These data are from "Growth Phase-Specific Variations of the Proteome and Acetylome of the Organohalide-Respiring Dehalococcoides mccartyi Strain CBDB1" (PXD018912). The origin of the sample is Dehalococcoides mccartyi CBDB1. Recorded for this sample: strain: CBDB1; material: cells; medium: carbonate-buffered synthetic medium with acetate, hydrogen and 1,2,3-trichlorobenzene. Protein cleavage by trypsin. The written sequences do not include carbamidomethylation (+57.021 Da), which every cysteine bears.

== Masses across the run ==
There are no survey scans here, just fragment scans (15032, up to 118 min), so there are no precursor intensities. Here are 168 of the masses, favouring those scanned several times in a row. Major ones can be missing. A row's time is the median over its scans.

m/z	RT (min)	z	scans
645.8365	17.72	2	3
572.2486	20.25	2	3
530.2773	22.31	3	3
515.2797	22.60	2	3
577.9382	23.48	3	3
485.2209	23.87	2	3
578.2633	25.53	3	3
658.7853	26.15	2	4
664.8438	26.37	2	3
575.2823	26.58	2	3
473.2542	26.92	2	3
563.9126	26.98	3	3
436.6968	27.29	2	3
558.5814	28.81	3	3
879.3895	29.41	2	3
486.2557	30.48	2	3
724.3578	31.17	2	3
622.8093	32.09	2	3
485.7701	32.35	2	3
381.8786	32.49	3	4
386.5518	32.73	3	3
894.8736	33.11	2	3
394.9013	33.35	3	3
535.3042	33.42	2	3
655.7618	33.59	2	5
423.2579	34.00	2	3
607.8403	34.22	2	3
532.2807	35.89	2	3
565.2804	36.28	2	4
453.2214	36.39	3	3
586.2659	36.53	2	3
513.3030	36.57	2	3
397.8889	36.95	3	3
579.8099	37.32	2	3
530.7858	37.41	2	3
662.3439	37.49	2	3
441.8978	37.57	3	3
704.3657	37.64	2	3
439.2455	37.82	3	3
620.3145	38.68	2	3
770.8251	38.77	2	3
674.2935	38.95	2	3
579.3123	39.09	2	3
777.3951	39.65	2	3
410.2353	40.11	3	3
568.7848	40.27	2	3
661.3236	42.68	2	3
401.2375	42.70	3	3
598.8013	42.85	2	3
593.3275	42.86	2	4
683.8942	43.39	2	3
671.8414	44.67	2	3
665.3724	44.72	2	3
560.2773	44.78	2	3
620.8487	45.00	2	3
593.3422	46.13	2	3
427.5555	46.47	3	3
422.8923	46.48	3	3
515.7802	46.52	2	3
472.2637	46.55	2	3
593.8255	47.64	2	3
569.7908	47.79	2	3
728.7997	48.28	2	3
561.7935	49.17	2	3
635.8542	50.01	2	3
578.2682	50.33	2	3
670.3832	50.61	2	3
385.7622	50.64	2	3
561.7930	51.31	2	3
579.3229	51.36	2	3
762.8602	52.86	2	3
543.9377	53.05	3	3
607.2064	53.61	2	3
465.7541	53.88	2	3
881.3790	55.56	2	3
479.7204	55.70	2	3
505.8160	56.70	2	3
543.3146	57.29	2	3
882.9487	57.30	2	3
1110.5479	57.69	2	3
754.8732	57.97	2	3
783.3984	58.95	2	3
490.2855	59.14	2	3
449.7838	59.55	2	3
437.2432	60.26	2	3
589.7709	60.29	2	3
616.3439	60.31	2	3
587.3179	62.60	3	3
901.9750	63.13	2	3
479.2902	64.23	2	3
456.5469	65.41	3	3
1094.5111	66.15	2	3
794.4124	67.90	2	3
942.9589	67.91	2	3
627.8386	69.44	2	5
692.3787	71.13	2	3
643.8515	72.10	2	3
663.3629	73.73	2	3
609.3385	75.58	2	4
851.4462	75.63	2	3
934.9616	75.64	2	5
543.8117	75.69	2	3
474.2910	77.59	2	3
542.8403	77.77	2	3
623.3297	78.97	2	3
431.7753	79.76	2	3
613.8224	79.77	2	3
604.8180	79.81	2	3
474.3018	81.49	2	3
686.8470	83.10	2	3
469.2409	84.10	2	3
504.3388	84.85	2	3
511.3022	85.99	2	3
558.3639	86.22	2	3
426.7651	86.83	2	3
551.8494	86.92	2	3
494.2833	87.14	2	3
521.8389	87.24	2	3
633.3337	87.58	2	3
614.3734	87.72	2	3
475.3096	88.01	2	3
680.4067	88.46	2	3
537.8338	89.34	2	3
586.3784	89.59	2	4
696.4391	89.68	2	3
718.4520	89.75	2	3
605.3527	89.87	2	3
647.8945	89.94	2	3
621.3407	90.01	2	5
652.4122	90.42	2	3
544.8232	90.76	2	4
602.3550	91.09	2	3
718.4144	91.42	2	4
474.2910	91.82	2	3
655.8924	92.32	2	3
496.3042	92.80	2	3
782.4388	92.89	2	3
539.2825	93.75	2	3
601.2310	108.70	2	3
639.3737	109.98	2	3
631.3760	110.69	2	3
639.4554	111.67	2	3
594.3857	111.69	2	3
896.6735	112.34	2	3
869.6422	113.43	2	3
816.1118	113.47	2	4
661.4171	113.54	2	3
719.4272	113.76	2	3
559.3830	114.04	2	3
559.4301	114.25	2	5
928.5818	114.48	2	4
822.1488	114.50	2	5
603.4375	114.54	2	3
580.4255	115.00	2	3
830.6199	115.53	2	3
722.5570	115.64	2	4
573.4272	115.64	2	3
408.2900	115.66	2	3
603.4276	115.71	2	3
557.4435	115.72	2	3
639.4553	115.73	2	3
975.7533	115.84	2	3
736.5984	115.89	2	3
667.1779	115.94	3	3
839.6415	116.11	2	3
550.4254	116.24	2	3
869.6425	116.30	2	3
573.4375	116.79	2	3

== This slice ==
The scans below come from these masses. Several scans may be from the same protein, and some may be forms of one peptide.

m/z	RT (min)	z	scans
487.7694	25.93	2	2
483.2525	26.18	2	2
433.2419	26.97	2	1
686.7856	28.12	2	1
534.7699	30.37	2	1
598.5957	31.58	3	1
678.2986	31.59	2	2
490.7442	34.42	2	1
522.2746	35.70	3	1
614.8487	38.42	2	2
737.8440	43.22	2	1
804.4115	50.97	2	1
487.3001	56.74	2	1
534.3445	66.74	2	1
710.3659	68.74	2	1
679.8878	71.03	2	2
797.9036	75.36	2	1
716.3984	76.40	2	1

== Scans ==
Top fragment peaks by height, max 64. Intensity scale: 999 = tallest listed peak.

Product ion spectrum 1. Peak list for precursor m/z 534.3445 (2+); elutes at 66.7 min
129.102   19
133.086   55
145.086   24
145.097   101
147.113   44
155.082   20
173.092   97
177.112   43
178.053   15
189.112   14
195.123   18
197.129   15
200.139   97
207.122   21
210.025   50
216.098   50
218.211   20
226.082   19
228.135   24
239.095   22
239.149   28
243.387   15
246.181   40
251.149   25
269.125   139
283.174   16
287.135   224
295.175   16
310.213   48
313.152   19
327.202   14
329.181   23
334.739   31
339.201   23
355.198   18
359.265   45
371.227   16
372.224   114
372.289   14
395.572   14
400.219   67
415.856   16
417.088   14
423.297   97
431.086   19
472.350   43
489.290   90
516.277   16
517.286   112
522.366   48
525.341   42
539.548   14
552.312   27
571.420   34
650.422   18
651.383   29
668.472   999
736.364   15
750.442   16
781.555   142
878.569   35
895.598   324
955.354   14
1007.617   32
Matched peaks: y1-H2O = 129.102, a2 = 145.097, y1 = 147.113, b2-H2O = 155.082, b2 = 173.092, int(PV) = 197.129, int(NL-CO) = 200.139, int(TN) = 216.098, int(NL) = 228.135, y2 = 246.181, b3-H2O = 269.125, b3 = 287.135, int(LPV) = 310.213, int(TNL) = 329.181, y6 2+ = 334.739, y3 = 359.265, a4 = 372.224, b4 = 400.219, int(LPVL) = 423.297, y4 = 472.350, int(PVLLV) = 522.366, precursor-H2O 2+ = 525.341, y5 = 571.420, y6 = 668.472, y7 = 781.555, y8-NH3 = 878.569, y8 = 895.598
Candidate peptides:
- ATNLPVLLVK (confidence 99%)
From: Universal stress protein family (cbdbA625, A0A916NZ37)

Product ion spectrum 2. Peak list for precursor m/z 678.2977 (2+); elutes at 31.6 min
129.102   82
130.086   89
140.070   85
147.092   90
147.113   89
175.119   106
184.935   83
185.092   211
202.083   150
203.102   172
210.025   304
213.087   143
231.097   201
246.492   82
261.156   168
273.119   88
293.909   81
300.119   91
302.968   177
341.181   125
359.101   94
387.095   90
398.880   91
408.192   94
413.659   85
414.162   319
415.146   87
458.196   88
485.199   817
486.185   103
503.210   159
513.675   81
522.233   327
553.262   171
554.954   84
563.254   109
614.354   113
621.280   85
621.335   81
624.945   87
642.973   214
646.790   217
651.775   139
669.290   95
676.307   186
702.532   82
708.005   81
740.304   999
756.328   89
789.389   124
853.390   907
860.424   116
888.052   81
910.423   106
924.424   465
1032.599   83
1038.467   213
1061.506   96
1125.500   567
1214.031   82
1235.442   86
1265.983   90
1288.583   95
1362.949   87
Matched peaks: y1-H2O = 129.102, y1-NH3 = 130.086, y1 = 147.113, int(SN) = 202.083, a2 = 203.102, b2-H2O = 213.087, b2 = 231.097, y2 = 261.156, int(SNA) = 273.119, b3-H2O = 300.119, y3 = 408.192, b4-H2O = 414.162, b4-NH3 = 415.146, b5-H2O = 485.199, b5-NH3 = 486.185, b5 = 503.210, y4 = 522.233, y9 2+ = 563.254, precursor-H2O 2+ = 669.290, y5-CH4SO = 676.307, y5 = 740.304, y6-CH4SO = 789.389, y6 = 853.390, y7-CH4SO = 860.424, y7 = 924.424, y8 = 1038.467, y9-CH4SO = 1061.506, y9 = 1125.500
Candidate peptides:
- ETSNALW[Dioxidation]NM[Oxidation]NK (confidence 90%)
From: Protease HtpX homolog (htpX, A0A916P066)

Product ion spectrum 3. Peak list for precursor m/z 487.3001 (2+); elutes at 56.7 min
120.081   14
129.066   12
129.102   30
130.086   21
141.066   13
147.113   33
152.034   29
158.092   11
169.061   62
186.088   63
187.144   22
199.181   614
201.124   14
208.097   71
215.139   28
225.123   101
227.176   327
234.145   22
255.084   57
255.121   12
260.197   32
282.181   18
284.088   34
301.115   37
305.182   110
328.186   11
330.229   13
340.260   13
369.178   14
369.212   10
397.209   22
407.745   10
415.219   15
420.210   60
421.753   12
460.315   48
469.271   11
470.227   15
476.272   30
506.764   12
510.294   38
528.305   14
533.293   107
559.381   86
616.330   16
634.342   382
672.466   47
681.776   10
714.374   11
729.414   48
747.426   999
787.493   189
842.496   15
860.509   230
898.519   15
Matched peaks: y1-H2O = 129.102, y1-NH3 = 130.086, y1 = 147.113, int(IT-CO) = 187.144, a2 = 199.181, int(IT) = 215.139, b2 = 227.176, y3 = 305.182, b3 = 340.260, y4 = 420.210, y8-H2O 2+ = 421.753, y5 = 533.293, y6-H2O = 616.330, y6 = 634.342, y7-H2O = 729.414, y7 = 747.426, y8-H2O = 842.496, y8 = 860.509
Candidate peptides:
- ILITLDGTK (confidence 99%)
From: Universal stress protein family (cbdbA625, A0A916NZ37)
Likely interfering peptide: GQDIVSIIK, 2+, precursor 486.79. Ions: b2 = 186.088, y2 = 260.197, b3 = 301.115, y4 = 460.315, y5 = 559.381, y6 = 672.466, y7 = 787.493

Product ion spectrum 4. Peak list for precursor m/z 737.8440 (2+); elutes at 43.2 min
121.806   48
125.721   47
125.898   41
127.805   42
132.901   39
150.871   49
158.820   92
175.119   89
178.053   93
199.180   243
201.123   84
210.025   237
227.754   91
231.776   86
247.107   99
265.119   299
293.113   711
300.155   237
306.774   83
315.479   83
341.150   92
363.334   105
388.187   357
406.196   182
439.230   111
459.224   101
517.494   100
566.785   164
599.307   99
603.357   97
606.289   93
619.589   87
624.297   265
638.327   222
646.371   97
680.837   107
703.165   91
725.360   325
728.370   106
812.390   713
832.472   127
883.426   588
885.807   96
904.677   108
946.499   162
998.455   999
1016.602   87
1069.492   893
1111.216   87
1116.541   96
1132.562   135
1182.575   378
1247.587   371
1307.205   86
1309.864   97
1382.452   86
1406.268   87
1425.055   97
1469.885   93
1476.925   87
Matched peaks: y1 = 175.119, a2 = 265.119, b2 = 293.113, int(LAD) = 300.155, b3-H2O = 388.187, b3 = 406.196, y3 = 439.230, b4-H2O = 459.224, y5 = 638.327, y6 = 725.360, y7 = 812.390, y8 = 883.426, y9 = 998.455, y10 = 1069.492, y11 = 1182.575
Candidate peptides:
- EYLADASSAQYTR (confidence 99%)
From: Protease HtpX homolog (htpX, A0A916P066)

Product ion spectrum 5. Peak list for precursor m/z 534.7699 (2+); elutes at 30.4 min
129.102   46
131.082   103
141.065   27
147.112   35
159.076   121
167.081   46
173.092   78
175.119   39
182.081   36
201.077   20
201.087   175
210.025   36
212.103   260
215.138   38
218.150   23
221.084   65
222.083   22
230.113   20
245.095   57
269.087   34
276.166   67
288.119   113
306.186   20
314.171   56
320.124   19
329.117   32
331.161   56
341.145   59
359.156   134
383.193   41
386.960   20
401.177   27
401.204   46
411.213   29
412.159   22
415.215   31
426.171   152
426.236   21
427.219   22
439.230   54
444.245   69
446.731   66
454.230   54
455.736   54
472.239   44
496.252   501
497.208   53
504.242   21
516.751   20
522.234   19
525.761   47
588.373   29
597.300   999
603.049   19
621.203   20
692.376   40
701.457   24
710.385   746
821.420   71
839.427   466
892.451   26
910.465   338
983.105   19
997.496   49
Matched peaks: a2 = 131.082, b2-H2O = 141.065, b2 = 159.076, int(AE-CO) = 173.092, y1 = 175.119, int(AE) = 201.087, b3-H2O = 212.103, int(LT) = 215.138, b3 = 230.113, y2 = 276.166, int(SAE) = 288.119, int(AEL) = 314.171, a4 = 331.161, b4-H2O = 341.145, b4 = 359.156, int(SAEL) = 401.204, y7-H2O 2+ = 411.213, y3 = 439.230, a5 = 444.245, y8-H2O 2+ = 446.731, b5-H2O = 454.230, y8 2+ = 455.736, b5 = 472.239, y4 = 496.252, precursor-H2O 2+ = 525.761, y5 = 597.300, y6-H2O = 692.376, y6 = 710.385, y7-H2O = 821.420, y7 = 839.427, y8-H2O = 892.451, y8 = 910.465, y9 = 997.496
Candidate peptides:
- ASAELTGYTR (confidence 99%)
From: histidine kinase (cbdbA385, A0A916KLW0)

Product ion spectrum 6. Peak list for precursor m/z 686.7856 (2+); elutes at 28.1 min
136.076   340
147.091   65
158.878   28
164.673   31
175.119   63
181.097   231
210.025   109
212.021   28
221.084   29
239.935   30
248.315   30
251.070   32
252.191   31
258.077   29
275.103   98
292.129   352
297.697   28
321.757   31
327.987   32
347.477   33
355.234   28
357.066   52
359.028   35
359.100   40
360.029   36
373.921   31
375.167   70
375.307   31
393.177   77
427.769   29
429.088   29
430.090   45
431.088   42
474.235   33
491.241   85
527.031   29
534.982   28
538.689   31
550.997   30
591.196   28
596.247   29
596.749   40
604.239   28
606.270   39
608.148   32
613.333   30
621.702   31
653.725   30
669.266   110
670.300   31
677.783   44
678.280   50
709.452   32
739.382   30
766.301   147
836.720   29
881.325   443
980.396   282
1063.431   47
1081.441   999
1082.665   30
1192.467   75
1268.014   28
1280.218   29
Matched peaks: immonium Y = 136.076, y1 = 175.119, b2-NH3 = 275.103, b2 = 292.129, b3-H2O = 375.167, b3 = 393.177, b4-H2O = 474.235, y4 = 491.241, y10-H2O 2+ = 596.247, y10-H2O 2+ M+1 = 596.749, y5 = 606.270, precursor-H2O 2+ = 677.783, precursor-H2O 2+ M+1 = 678.280, y6 = 766.301, y7 = 881.325, y8 = 980.396, y9-H2O = 1063.431, y9 = 1081.441, y10-NH3 = 1192.467
Candidate peptides:
- YQTVDCDCGVR (confidence 99%)
From: Protease HtpX homolog (htpX, A0A916P066)

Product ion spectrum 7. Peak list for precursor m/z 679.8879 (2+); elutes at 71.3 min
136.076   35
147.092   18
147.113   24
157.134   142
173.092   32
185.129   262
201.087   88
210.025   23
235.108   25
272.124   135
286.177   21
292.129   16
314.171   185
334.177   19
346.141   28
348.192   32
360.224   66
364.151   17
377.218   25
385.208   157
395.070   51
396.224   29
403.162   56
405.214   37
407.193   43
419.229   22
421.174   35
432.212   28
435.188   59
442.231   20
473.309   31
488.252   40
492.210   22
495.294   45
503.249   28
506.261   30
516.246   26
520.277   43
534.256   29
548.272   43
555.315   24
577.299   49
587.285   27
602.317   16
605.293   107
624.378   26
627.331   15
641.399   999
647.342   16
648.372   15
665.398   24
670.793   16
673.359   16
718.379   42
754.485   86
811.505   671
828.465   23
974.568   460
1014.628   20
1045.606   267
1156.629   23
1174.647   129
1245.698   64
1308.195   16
Matched peaks: immonium Y = 136.076, y1 = 147.113, a2 = 157.134, int(AE-CO) = 173.092, b2 = 185.129, int(AE) = 201.087, int(AY) = 235.108, int(AEA) = 272.124, a3 = 286.177, int(AYG) = 292.129, b3 = 314.171, int(YGI) = 334.177, int(EAY-H2O) = 346.141, y3 = 360.224, int(EAY) = 364.151, b4 = 385.208, int(PALN) = 396.224, int(AYGI) = 405.214, int(EAYG) = 421.174, int(AEAY) = 435.188, y4 = 473.309, int(PALNV) = 495.294, a5 = 520.277, b5 = 548.272, a6 = 577.299, b6-H2O = 587.285, b6 = 605.293, y6-NH3 = 624.378, y6 = 641.399, b7 = 718.379, y7 = 754.485, y8 = 811.505, y9 = 974.568, y10 = 1045.606, y11-H2O = 1156.629, y11 = 1174.647
Candidate peptides:
- IAEAYGIPALNVK (confidence 99%)
From: Acetolactate synthase (ilvB, A0A916KMG4)

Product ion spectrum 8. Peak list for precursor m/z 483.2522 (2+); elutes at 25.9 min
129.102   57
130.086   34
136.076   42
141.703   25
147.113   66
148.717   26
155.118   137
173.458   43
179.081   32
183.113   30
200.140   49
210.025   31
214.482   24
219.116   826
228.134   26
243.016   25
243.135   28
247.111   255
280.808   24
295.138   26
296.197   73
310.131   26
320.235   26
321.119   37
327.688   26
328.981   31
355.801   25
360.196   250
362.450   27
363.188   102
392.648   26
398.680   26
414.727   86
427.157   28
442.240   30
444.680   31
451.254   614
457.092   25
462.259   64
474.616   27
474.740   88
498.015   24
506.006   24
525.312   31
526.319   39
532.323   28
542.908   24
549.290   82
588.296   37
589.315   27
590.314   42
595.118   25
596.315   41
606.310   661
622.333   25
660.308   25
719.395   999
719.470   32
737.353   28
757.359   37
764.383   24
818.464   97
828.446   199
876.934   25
Matched peaks: y1-H2O = 129.102, y1-NH3 = 130.086, y1 = 147.113, b2-CH4SO = 183.113, a2 = 219.116, b2 = 247.111, b3-CH4SO = 296.197, b3 = 360.196, y3 = 363.188, precursor-CH4SO 2+ = 451.254, y4 = 462.259, precursor-NH3 2+ = 474.740, y5 = 549.290, y6-H2O = 588.296, y6 = 606.310, y7 = 719.395, y8 = 818.464
Candidate peptides:
- M[Oxidation]VLGSVSEK (confidence 99%)
From: Universal stress protein family (cbdbA625, A0A916NZ37)

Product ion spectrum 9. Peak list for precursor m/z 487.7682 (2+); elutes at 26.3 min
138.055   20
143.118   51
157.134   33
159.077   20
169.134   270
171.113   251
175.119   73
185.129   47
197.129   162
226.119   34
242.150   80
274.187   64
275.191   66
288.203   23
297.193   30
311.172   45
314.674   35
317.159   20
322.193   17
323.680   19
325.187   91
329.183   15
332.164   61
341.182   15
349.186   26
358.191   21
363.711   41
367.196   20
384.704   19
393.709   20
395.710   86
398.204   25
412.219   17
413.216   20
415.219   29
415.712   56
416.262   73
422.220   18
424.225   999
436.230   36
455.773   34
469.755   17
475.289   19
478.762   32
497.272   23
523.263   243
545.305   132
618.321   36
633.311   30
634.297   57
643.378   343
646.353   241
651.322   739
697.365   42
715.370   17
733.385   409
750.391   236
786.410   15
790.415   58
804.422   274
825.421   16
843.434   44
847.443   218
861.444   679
Matched peaks: a2 = 143.118, b2 = 171.113, y1 = 175.119, b3 = 242.150, y2 = 288.203, b4-H2O = 311.172, y5-H2O 2+ = 314.674, y5 2+ = 323.680, b4 = 329.183, y6-H2O 2+ = 358.191, y6 2+ = 367.196, y7-H2O 2+ = 393.709, b5-H2O = 412.219, y3 = 416.262, y8-H2O 2+ = 422.220, precursor-H2O 2+ = 478.762, y4 = 545.305, y5 = 646.353, y6-H2O = 715.370, y6 = 733.385, y7-H2O = 786.410, y7 = 804.422, y8-H2O = 843.434, y8 = 861.444
Candidate peptides:
- LGASTEQLR (confidence 99%)
From: Protease HtpX homolog (htpX, A0A916P066)
Likely interfering peptide: GAPVQSFNR, 2+, precursor 488.25. Ions: b3 = 226.119, b4 = 325.187, y3 = 436.230, y4 = 523.263, y5 = 651.322, y6 = 750.391, y7 = 847.443

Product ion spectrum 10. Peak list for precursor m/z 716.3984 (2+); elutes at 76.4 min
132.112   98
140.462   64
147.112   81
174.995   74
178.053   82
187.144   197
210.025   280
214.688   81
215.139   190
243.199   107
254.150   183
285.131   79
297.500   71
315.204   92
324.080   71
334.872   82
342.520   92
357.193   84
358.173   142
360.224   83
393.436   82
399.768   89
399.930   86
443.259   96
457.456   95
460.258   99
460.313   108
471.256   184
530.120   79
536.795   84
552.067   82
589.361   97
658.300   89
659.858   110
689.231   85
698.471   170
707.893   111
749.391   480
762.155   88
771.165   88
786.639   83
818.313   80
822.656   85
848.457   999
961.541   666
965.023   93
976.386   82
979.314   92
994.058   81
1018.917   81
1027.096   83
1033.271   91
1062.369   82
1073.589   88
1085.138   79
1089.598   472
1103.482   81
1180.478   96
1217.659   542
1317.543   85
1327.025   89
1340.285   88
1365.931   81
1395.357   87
Matched peaks: y1 = 147.112, a2 = 187.144, b2 = 215.139, b3-H2O = 254.150, int(TGAQ) = 358.173, a5 = 443.259, y4 = 460.313, b5 = 471.256, y9-NH3 2+ = 536.795, y5 = 589.361, y12 2+ = 659.858, precursor-NH3 2+ = 707.893, y6 = 749.391, y7 = 848.457, y8 = 961.541, y9 = 1089.598, y11 = 1217.659
Candidate peptides:
- LTGAQIVCESLLK (confidence 99%)
From: Acetolactate synthase (ilvB, A0A916KMG4)

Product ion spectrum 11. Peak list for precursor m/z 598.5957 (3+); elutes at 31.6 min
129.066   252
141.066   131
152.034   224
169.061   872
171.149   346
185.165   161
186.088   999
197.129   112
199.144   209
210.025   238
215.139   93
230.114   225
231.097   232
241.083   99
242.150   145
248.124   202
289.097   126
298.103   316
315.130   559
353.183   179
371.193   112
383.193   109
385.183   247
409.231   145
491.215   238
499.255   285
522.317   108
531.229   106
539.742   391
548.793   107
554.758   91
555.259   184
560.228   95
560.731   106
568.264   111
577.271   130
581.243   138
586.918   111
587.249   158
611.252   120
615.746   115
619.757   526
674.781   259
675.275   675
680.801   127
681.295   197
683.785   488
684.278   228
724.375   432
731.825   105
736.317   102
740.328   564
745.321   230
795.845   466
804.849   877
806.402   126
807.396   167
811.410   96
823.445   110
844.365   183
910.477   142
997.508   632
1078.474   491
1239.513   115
Matched peaks: b2-NH3 = 169.061, b2 = 186.088, y2-H2O = 230.114, y2-NH3 = 231.097, int(IQ) = 242.150, y2 = 248.124, int(QC) = 289.097, b3-NH3 = 298.103, b3 = 315.130, int(QEI-H2O) = 353.183, int(QEI) = 371.193, y3 = 385.183, y8 2+ = 491.215, int(QEIQ) = 499.255, y9-NH3 2+ = 531.229, y9 2+ = 539.742, y10 2+ = 619.757, y11-H2O 2+ = 674.781, y11-NH3 2+ = 675.275, y11 2+ = 683.785, y12 2+ = 740.328, y13-H2O 2+ = 795.845, y13 2+ = 804.849, y7 = 844.365, y9 = 1078.474
Candidate peptides:
- GQEIQCPHCGEIHQT (confidence 99%)
From: Protease HtpX homolog (htpX, A0A916P066)

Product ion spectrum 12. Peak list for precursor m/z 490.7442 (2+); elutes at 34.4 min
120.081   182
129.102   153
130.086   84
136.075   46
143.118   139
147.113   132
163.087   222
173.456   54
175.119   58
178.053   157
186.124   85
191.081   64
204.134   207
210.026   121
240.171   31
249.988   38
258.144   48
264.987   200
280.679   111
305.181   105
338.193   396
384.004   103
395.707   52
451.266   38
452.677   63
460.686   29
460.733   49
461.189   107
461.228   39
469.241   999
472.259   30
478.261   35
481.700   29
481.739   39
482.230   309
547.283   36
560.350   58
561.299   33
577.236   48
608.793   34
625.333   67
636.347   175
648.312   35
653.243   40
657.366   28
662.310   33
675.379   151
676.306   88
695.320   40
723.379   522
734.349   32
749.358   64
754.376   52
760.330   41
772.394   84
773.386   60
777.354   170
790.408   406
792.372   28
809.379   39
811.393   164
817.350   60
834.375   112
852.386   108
Matched peaks: immonium F = 120.081, y1-H2O = 129.102, y1-NH3 = 130.086, y1 = 147.113, a1 = 163.087, y2-H2O = 186.124, b1 = 191.081, y2 = 204.134, int(VTG) = 258.144, y5 2+ = 280.679, y3 = 305.181, y6 2+ = 338.193, y7 2+ = 395.707, precursor-H2O 2+ = 481.739, precursor-NH3 2+ = 482.230, y5 = 560.350, b4 = 577.236, a5 = 648.312, y6-H2O = 657.366, y6 = 675.379, b5 = 676.306, a6 = 749.358, b6-NH3 = 760.330, y7-H2O = 772.394, y7-NH3 = 773.386, b6 = 777.354, y7 = 790.408, b7-NH3 = 817.350, b7 = 834.375
Candidate peptides:
- [Carbamyl]-FDDRVTGK (confidence 85%)
- anything else (confidence 15%)
From: Acetolactate synthase (ilvB, A0A916KMG4)

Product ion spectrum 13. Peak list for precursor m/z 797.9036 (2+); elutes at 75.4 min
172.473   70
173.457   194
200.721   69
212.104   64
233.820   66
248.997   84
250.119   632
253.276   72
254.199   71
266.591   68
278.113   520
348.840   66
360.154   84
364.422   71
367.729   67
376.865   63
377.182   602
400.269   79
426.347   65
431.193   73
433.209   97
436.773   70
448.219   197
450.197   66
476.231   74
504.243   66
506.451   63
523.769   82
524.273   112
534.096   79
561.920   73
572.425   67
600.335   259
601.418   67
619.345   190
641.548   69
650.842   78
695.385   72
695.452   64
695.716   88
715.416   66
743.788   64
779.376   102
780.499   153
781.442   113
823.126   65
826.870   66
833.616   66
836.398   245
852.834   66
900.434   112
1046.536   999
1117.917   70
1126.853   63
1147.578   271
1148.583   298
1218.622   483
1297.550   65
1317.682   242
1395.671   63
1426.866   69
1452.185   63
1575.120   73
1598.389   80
Matched peaks: a2 = 250.119, b2 = 278.113, b3-NH3 = 360.154, b3 = 377.182, b4-NH3 = 431.193, b4 = 448.219, y9 2+ = 523.769, y5 = 619.345, y6 = 779.376, y7 = 836.398, y9 = 1046.536, y10 = 1147.578, y10 M+1 = 1148.583, y11 = 1218.622, y12 = 1317.682
Candidate peptides:
- NYVATPLGCPDFIK (confidence 99%)
From: Acetolactate synthase (ilvB, A0A916KMG4)

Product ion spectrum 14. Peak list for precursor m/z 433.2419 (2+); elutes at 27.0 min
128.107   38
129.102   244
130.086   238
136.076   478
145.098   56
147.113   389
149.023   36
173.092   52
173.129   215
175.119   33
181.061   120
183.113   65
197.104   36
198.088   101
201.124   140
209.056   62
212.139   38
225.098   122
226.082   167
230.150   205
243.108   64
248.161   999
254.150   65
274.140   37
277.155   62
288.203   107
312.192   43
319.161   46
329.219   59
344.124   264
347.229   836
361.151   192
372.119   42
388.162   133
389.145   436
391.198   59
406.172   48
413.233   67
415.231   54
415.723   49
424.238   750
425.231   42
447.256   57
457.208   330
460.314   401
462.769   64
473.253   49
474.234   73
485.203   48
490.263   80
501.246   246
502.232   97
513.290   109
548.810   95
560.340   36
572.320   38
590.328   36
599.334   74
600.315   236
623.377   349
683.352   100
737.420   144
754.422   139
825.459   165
Matched peaks: y1-H2O = 129.102, y1-NH3 = 130.086, immonium Y = 136.076, y1 = 147.113, int(VT-CO) = 173.129, int(VT-H2O) = 183.113, int(VT) = 201.124, b2-H2O = 225.098, b2-NH3 = 226.082, y2-H2O = 230.150, b2 = 243.108, y2 = 248.161, int(YL) = 277.155, y5 2+ = 312.192, y3-H2O = 329.219, y3 = 347.229, b3-H2O = 388.162, b3-NH3 = 389.145, int(NYL) = 391.198, b3 = 406.172, precursor-H2O 2+ = 424.238, y4 = 460.314, int(NYLV) = 490.263, b4-H2O = 501.246, b4-NH3 = 502.232, b5-H2O = 600.315, y5 = 623.377, y6 = 737.420
Candidate peptides:
- QNYLVTK (confidence 99%)
From: Acetolactate synthase (ilvB, A0A916KMG4)

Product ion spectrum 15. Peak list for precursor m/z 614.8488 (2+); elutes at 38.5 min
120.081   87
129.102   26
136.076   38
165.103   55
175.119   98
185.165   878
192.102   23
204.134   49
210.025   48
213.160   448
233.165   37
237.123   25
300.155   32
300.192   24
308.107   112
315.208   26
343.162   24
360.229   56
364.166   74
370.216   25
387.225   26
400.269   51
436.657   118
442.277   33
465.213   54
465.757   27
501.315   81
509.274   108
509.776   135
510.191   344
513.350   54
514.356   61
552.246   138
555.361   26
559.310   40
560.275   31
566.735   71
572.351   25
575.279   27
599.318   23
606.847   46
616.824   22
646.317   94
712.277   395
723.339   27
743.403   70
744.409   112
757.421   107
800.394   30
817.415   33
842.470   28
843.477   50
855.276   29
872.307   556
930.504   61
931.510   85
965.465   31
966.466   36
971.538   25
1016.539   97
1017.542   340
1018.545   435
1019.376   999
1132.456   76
Matched peaks: no ion series assigned
Candidate peptides: no peptide assigned

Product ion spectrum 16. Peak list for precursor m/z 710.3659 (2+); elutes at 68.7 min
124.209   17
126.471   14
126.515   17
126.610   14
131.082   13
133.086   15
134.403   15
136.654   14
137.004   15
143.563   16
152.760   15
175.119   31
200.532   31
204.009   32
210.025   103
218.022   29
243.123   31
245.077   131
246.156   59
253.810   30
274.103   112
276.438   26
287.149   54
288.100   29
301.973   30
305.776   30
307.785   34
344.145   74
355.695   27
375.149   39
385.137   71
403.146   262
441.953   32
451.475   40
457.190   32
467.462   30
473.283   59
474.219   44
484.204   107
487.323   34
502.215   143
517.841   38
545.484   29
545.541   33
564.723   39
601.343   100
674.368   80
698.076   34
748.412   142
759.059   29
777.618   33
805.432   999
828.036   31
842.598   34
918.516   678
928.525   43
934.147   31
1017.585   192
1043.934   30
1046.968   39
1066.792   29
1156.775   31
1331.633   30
Matched peaks: a2 = 131.082, y1 = 175.119, int(DE) = 245.077, y2 = 246.156, b3 = 274.103, int(DEV) = 344.145, a4 = 375.149, b4-H2O = 385.137, b4 = 403.146, y4 = 473.283, a5 = 474.219, b5-H2O = 484.204, b5 = 502.215, y5 = 601.343, y6 = 748.412, y7 = 805.432, y8 = 918.516, y9 = 1017.585
Candidate peptides:
- SADEVLGFQNIAR (confidence 99%)
From: histidine kinase (cbdbA385, A0A916KLW0)

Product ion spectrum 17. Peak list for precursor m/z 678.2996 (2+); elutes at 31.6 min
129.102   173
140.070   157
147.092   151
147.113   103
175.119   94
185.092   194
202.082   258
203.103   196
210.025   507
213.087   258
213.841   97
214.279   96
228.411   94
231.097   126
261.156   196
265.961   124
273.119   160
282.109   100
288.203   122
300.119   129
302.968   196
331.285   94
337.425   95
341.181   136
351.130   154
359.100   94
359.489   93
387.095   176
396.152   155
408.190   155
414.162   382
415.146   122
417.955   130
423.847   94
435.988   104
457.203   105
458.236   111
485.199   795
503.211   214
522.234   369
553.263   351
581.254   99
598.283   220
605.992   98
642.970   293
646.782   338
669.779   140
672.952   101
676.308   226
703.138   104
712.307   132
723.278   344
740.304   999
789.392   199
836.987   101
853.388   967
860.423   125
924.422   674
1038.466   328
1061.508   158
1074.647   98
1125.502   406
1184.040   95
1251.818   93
The same precursor as scan 2 and at about the same time. Shared peaks include scan 2's y2, y3, y4, y5, y6, y7, y8 and y9.
Matched peaks: y1-H2O = 129.102, y1 = 147.113, int(SN) = 202.082, a2 = 203.103, b2-H2O = 213.087, b2 = 231.097, y2 = 261.156, int(SNA) = 273.119, b3-H2O = 300.119, y3 = 408.190, b4-H2O = 414.162, b4-NH3 = 415.146, y4-CH4SO = 458.236, b5-H2O = 485.199, b5 = 503.211, y4 = 522.234, b6-H2O = 598.283, precursor-NH3 2+ = 669.779, y5-CH4SO = 676.308, y5-NH3 = 723.278, y5 = 740.304, y6-CH4SO = 789.392, y6 = 853.388, y7-CH4SO = 860.423, y7 = 924.422, y8 = 1038.466, y9-CH4SO = 1061.508, y9 = 1125.502
Candidate peptides:
- ETSNALW[Dioxidation]NM[Oxidation]NK (confidence 90%)
From: Protease HtpX homolog (htpX, A0A916P066)

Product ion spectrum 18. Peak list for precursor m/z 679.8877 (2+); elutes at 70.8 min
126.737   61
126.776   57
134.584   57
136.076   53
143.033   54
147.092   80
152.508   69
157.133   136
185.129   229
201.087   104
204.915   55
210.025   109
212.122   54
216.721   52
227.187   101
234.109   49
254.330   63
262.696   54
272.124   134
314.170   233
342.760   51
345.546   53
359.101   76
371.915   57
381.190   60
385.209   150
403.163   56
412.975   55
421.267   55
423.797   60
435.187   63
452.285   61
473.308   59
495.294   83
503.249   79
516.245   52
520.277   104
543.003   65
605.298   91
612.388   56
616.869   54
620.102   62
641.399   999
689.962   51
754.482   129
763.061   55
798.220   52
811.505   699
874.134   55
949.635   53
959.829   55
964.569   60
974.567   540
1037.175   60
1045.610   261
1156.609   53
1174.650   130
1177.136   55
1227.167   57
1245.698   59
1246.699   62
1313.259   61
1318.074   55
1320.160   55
The same precursor as scan 7. The peaks in common include scan 7's b6, y4, y6, y7, y8, y9, y10 and y11.
Matched peaks: immonium Y = 136.076, a2 = 157.133, b2 = 185.129, int(AE) = 201.087, int(AEA) = 272.124, b3 = 314.170, b4 = 385.209, int(AEAY) = 435.187, y4 = 473.308, int(PALNV) = 495.294, b6 = 605.298, y6 = 641.399, y7 = 754.482, y8 = 811.505, y9 = 974.567, y10 = 1045.610, y11 = 1174.650, y12 = 1245.698, y12 M+1 = 1246.699
Candidate peptides:
- IAEAYGIPALNVK (confidence 99%)
From: Acetolactate synthase (ilvB, A0A916KMG4)

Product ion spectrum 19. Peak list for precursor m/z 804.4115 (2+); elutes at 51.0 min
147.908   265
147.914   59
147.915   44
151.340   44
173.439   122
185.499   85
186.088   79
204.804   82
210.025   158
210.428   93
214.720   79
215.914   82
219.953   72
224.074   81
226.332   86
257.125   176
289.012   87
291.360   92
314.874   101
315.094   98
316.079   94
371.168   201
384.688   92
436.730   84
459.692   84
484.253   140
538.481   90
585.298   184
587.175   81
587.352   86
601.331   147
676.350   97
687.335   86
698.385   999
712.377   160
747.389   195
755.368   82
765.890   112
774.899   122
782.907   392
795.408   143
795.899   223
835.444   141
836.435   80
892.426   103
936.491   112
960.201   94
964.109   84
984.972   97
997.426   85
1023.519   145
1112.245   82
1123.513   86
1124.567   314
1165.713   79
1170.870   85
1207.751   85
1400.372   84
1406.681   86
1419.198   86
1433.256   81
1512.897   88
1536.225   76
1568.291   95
Matched peaks: b2 = 186.088, b3 = 257.125, b4 = 371.168, b5 = 484.253, b6 = 585.298, y5 = 601.331, y12 2+ = 676.350, y6 = 698.385, y14 2+ = 747.389, b8-H2O = 755.368, precursor-H2O 2+ = 795.408, precursor-NH3 2+ = 795.899, y7 = 835.444, b9-H2O = 892.426, y8 = 936.491, y9 = 1023.519, y10 = 1124.567
Candidate peptides:
- [Carbamyl]-AAANLTSTHPPISER (confidence 90%)
From: Protease HtpX homolog (htpX, A0A916P066)

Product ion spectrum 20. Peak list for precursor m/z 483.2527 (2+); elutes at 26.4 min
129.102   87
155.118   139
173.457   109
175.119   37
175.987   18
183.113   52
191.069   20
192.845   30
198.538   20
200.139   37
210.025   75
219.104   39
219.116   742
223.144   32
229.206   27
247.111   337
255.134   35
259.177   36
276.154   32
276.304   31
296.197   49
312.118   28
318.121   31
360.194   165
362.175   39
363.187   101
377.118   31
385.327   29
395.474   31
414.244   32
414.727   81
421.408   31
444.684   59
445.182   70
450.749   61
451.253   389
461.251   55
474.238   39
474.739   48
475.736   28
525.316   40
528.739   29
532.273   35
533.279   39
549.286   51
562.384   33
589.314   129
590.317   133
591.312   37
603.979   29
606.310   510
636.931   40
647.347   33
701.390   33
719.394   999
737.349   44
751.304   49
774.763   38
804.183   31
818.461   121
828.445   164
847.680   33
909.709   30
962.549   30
The same precursor as scan 8. The peaks in common include scan 8's b2, b3, y3, y5, y6, y7 and y8.
Matched peaks: y1-H2O = 129.102, b2-CH4SO = 183.113, a2 = 219.116, b2 = 247.111, y2 = 276.154, b3-CH4SO = 296.197, b3 = 360.194, y3 = 363.187, precursor-CH4SO 2+ = 451.253, precursor-NH3 2+ = 474.739, y5 = 549.286, y6 = 606.310, y7-H2O = 701.390, y7 = 719.394, y8 = 818.461
Candidate peptides:
- M[Oxidation]VLGSVSEK (confidence 99%)
From: Universal stress protein family (cbdbA625, A0A916NZ37)

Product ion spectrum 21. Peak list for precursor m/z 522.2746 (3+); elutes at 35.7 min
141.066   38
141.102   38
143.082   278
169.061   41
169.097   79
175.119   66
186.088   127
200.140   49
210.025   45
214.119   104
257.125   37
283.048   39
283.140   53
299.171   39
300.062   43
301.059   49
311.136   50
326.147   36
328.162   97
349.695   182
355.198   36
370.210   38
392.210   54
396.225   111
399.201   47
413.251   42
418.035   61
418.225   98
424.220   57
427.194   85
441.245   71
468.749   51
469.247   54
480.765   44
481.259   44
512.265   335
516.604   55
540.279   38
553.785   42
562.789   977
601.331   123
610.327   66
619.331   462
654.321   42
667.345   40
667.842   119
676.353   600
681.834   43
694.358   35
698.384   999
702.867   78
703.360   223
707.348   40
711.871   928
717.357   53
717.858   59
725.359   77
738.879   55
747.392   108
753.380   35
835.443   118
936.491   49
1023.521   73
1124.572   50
Relative to scan 19, the neutral mass is about 43.01 Da lighter. Recurring here: scan 19's y5, y6, y7, y8, y9, y10, y12 2+ and y14 2+. Moved by the same mass: that scan's b2 to 143.082, b3 to 214.119, b4 to 328.162, b5 to 441.245.
Matched peaks: b2 = 143.082, y1 = 175.119, int(AN) = 186.088, b3 = 214.119, int(AAN) = 257.125, int(ANL) = 299.171, b4-NH3 = 311.136, int(STH) = 326.147, b4 = 328.162, y6 2+ = 349.695, int(AANL) = 370.210, a5 = 413.251, y7 2+ = 418.225, b5-NH3 = 424.220, int(TSTH) = 427.194, b5 = 441.245, y8 2+ = 468.749, y8 2+ M+1 = 469.247, y9 2+ = 512.265, precursor-NH3 3+ = 516.604, y10-H2O 2+ = 553.785, y10 2+ = 562.789, y5 = 601.331, y11-H2O 2+ = 610.327, y11 2+ = 619.331, y12-H2O 2+ = 667.345, y12-NH3 2+ = 667.842, y12 2+ = 676.353, y6 = 698.384, y13-H2O 2+ = 702.867, y13-NH3 2+ = 703.360, y13 2+ = 711.871, y14-NH3 2+ = 738.879, y14 2+ = 747.392, y7 = 835.443, y8 = 936.491, y9 = 1023.521, y10 = 1124.572
Candidate peptides:
- AAANLTSTHPPISER (confidence 99%)
From: Protease HtpX homolog (htpX, A0A916P066)

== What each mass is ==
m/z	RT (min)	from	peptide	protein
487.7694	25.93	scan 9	LGASTEQLR	htpX
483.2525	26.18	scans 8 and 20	M[Oxidation]VLGSVSEK	cbdbA625
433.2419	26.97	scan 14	QNYLVTK	ilvB
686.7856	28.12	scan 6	YQTVDCDCGVR	htpX
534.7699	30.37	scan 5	ASAELTGYTR	cbdbA385
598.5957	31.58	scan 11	GQEIQCPHCGEIHQT	htpX
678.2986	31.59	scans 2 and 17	ETSNALW[Dioxidation]NM[Oxidation]NK	htpX
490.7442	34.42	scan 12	[Carbamyl]-FDDRVTGK	ilvB
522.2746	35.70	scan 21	AAANLTSTHPPISER	htpX
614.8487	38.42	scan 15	not assigned	-
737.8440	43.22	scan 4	EYLADASSAQYTR	htpX
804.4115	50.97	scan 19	[Carbamyl]-AAANLTSTHPPISER	htpX
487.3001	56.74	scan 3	ILITLDGTK	cbdbA625
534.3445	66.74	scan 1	ATNLPVLLVK	cbdbA625
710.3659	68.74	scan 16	SADEVLGFQNIAR	cbdbA385
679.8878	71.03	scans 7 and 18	IAEAYGIPALNVK	ilvB
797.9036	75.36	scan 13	NYVATPLGCPDFIK	ilvB
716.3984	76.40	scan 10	LTGAQIVCESLLK	ilvB

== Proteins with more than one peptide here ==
- Scans 1, 3, 8 and 20: 3 peptides of Universal stress protein family (cbdbA625, A0A916NZ37). These scans cover residues 6-14, 106-114 and 118-127 of its 287 residues.
- Scans 2, 4, 6, 9, 11, 17, 19 and 21: 6 peptides of Protease HtpX homolog (htpX, A0A916P066). These scans cover residues 227-239, 251-259, 280-294, 353-374 and 383-397 of its 397 residues.
- Scans 5 and 16: 2 peptides of histidine kinase (cbdbA385, A0A916KLW0). These scans cover residues 39-48 and 109-121 of its 357 residues.
- Scans 7, 10, 12, 13, 14 and 18: 5 peptides of Acetolactate synthase (ilvB, A0A916KMG4). These scans cover residues 3-15, 127-133, 280-287 and 482-508 of its 569 residues.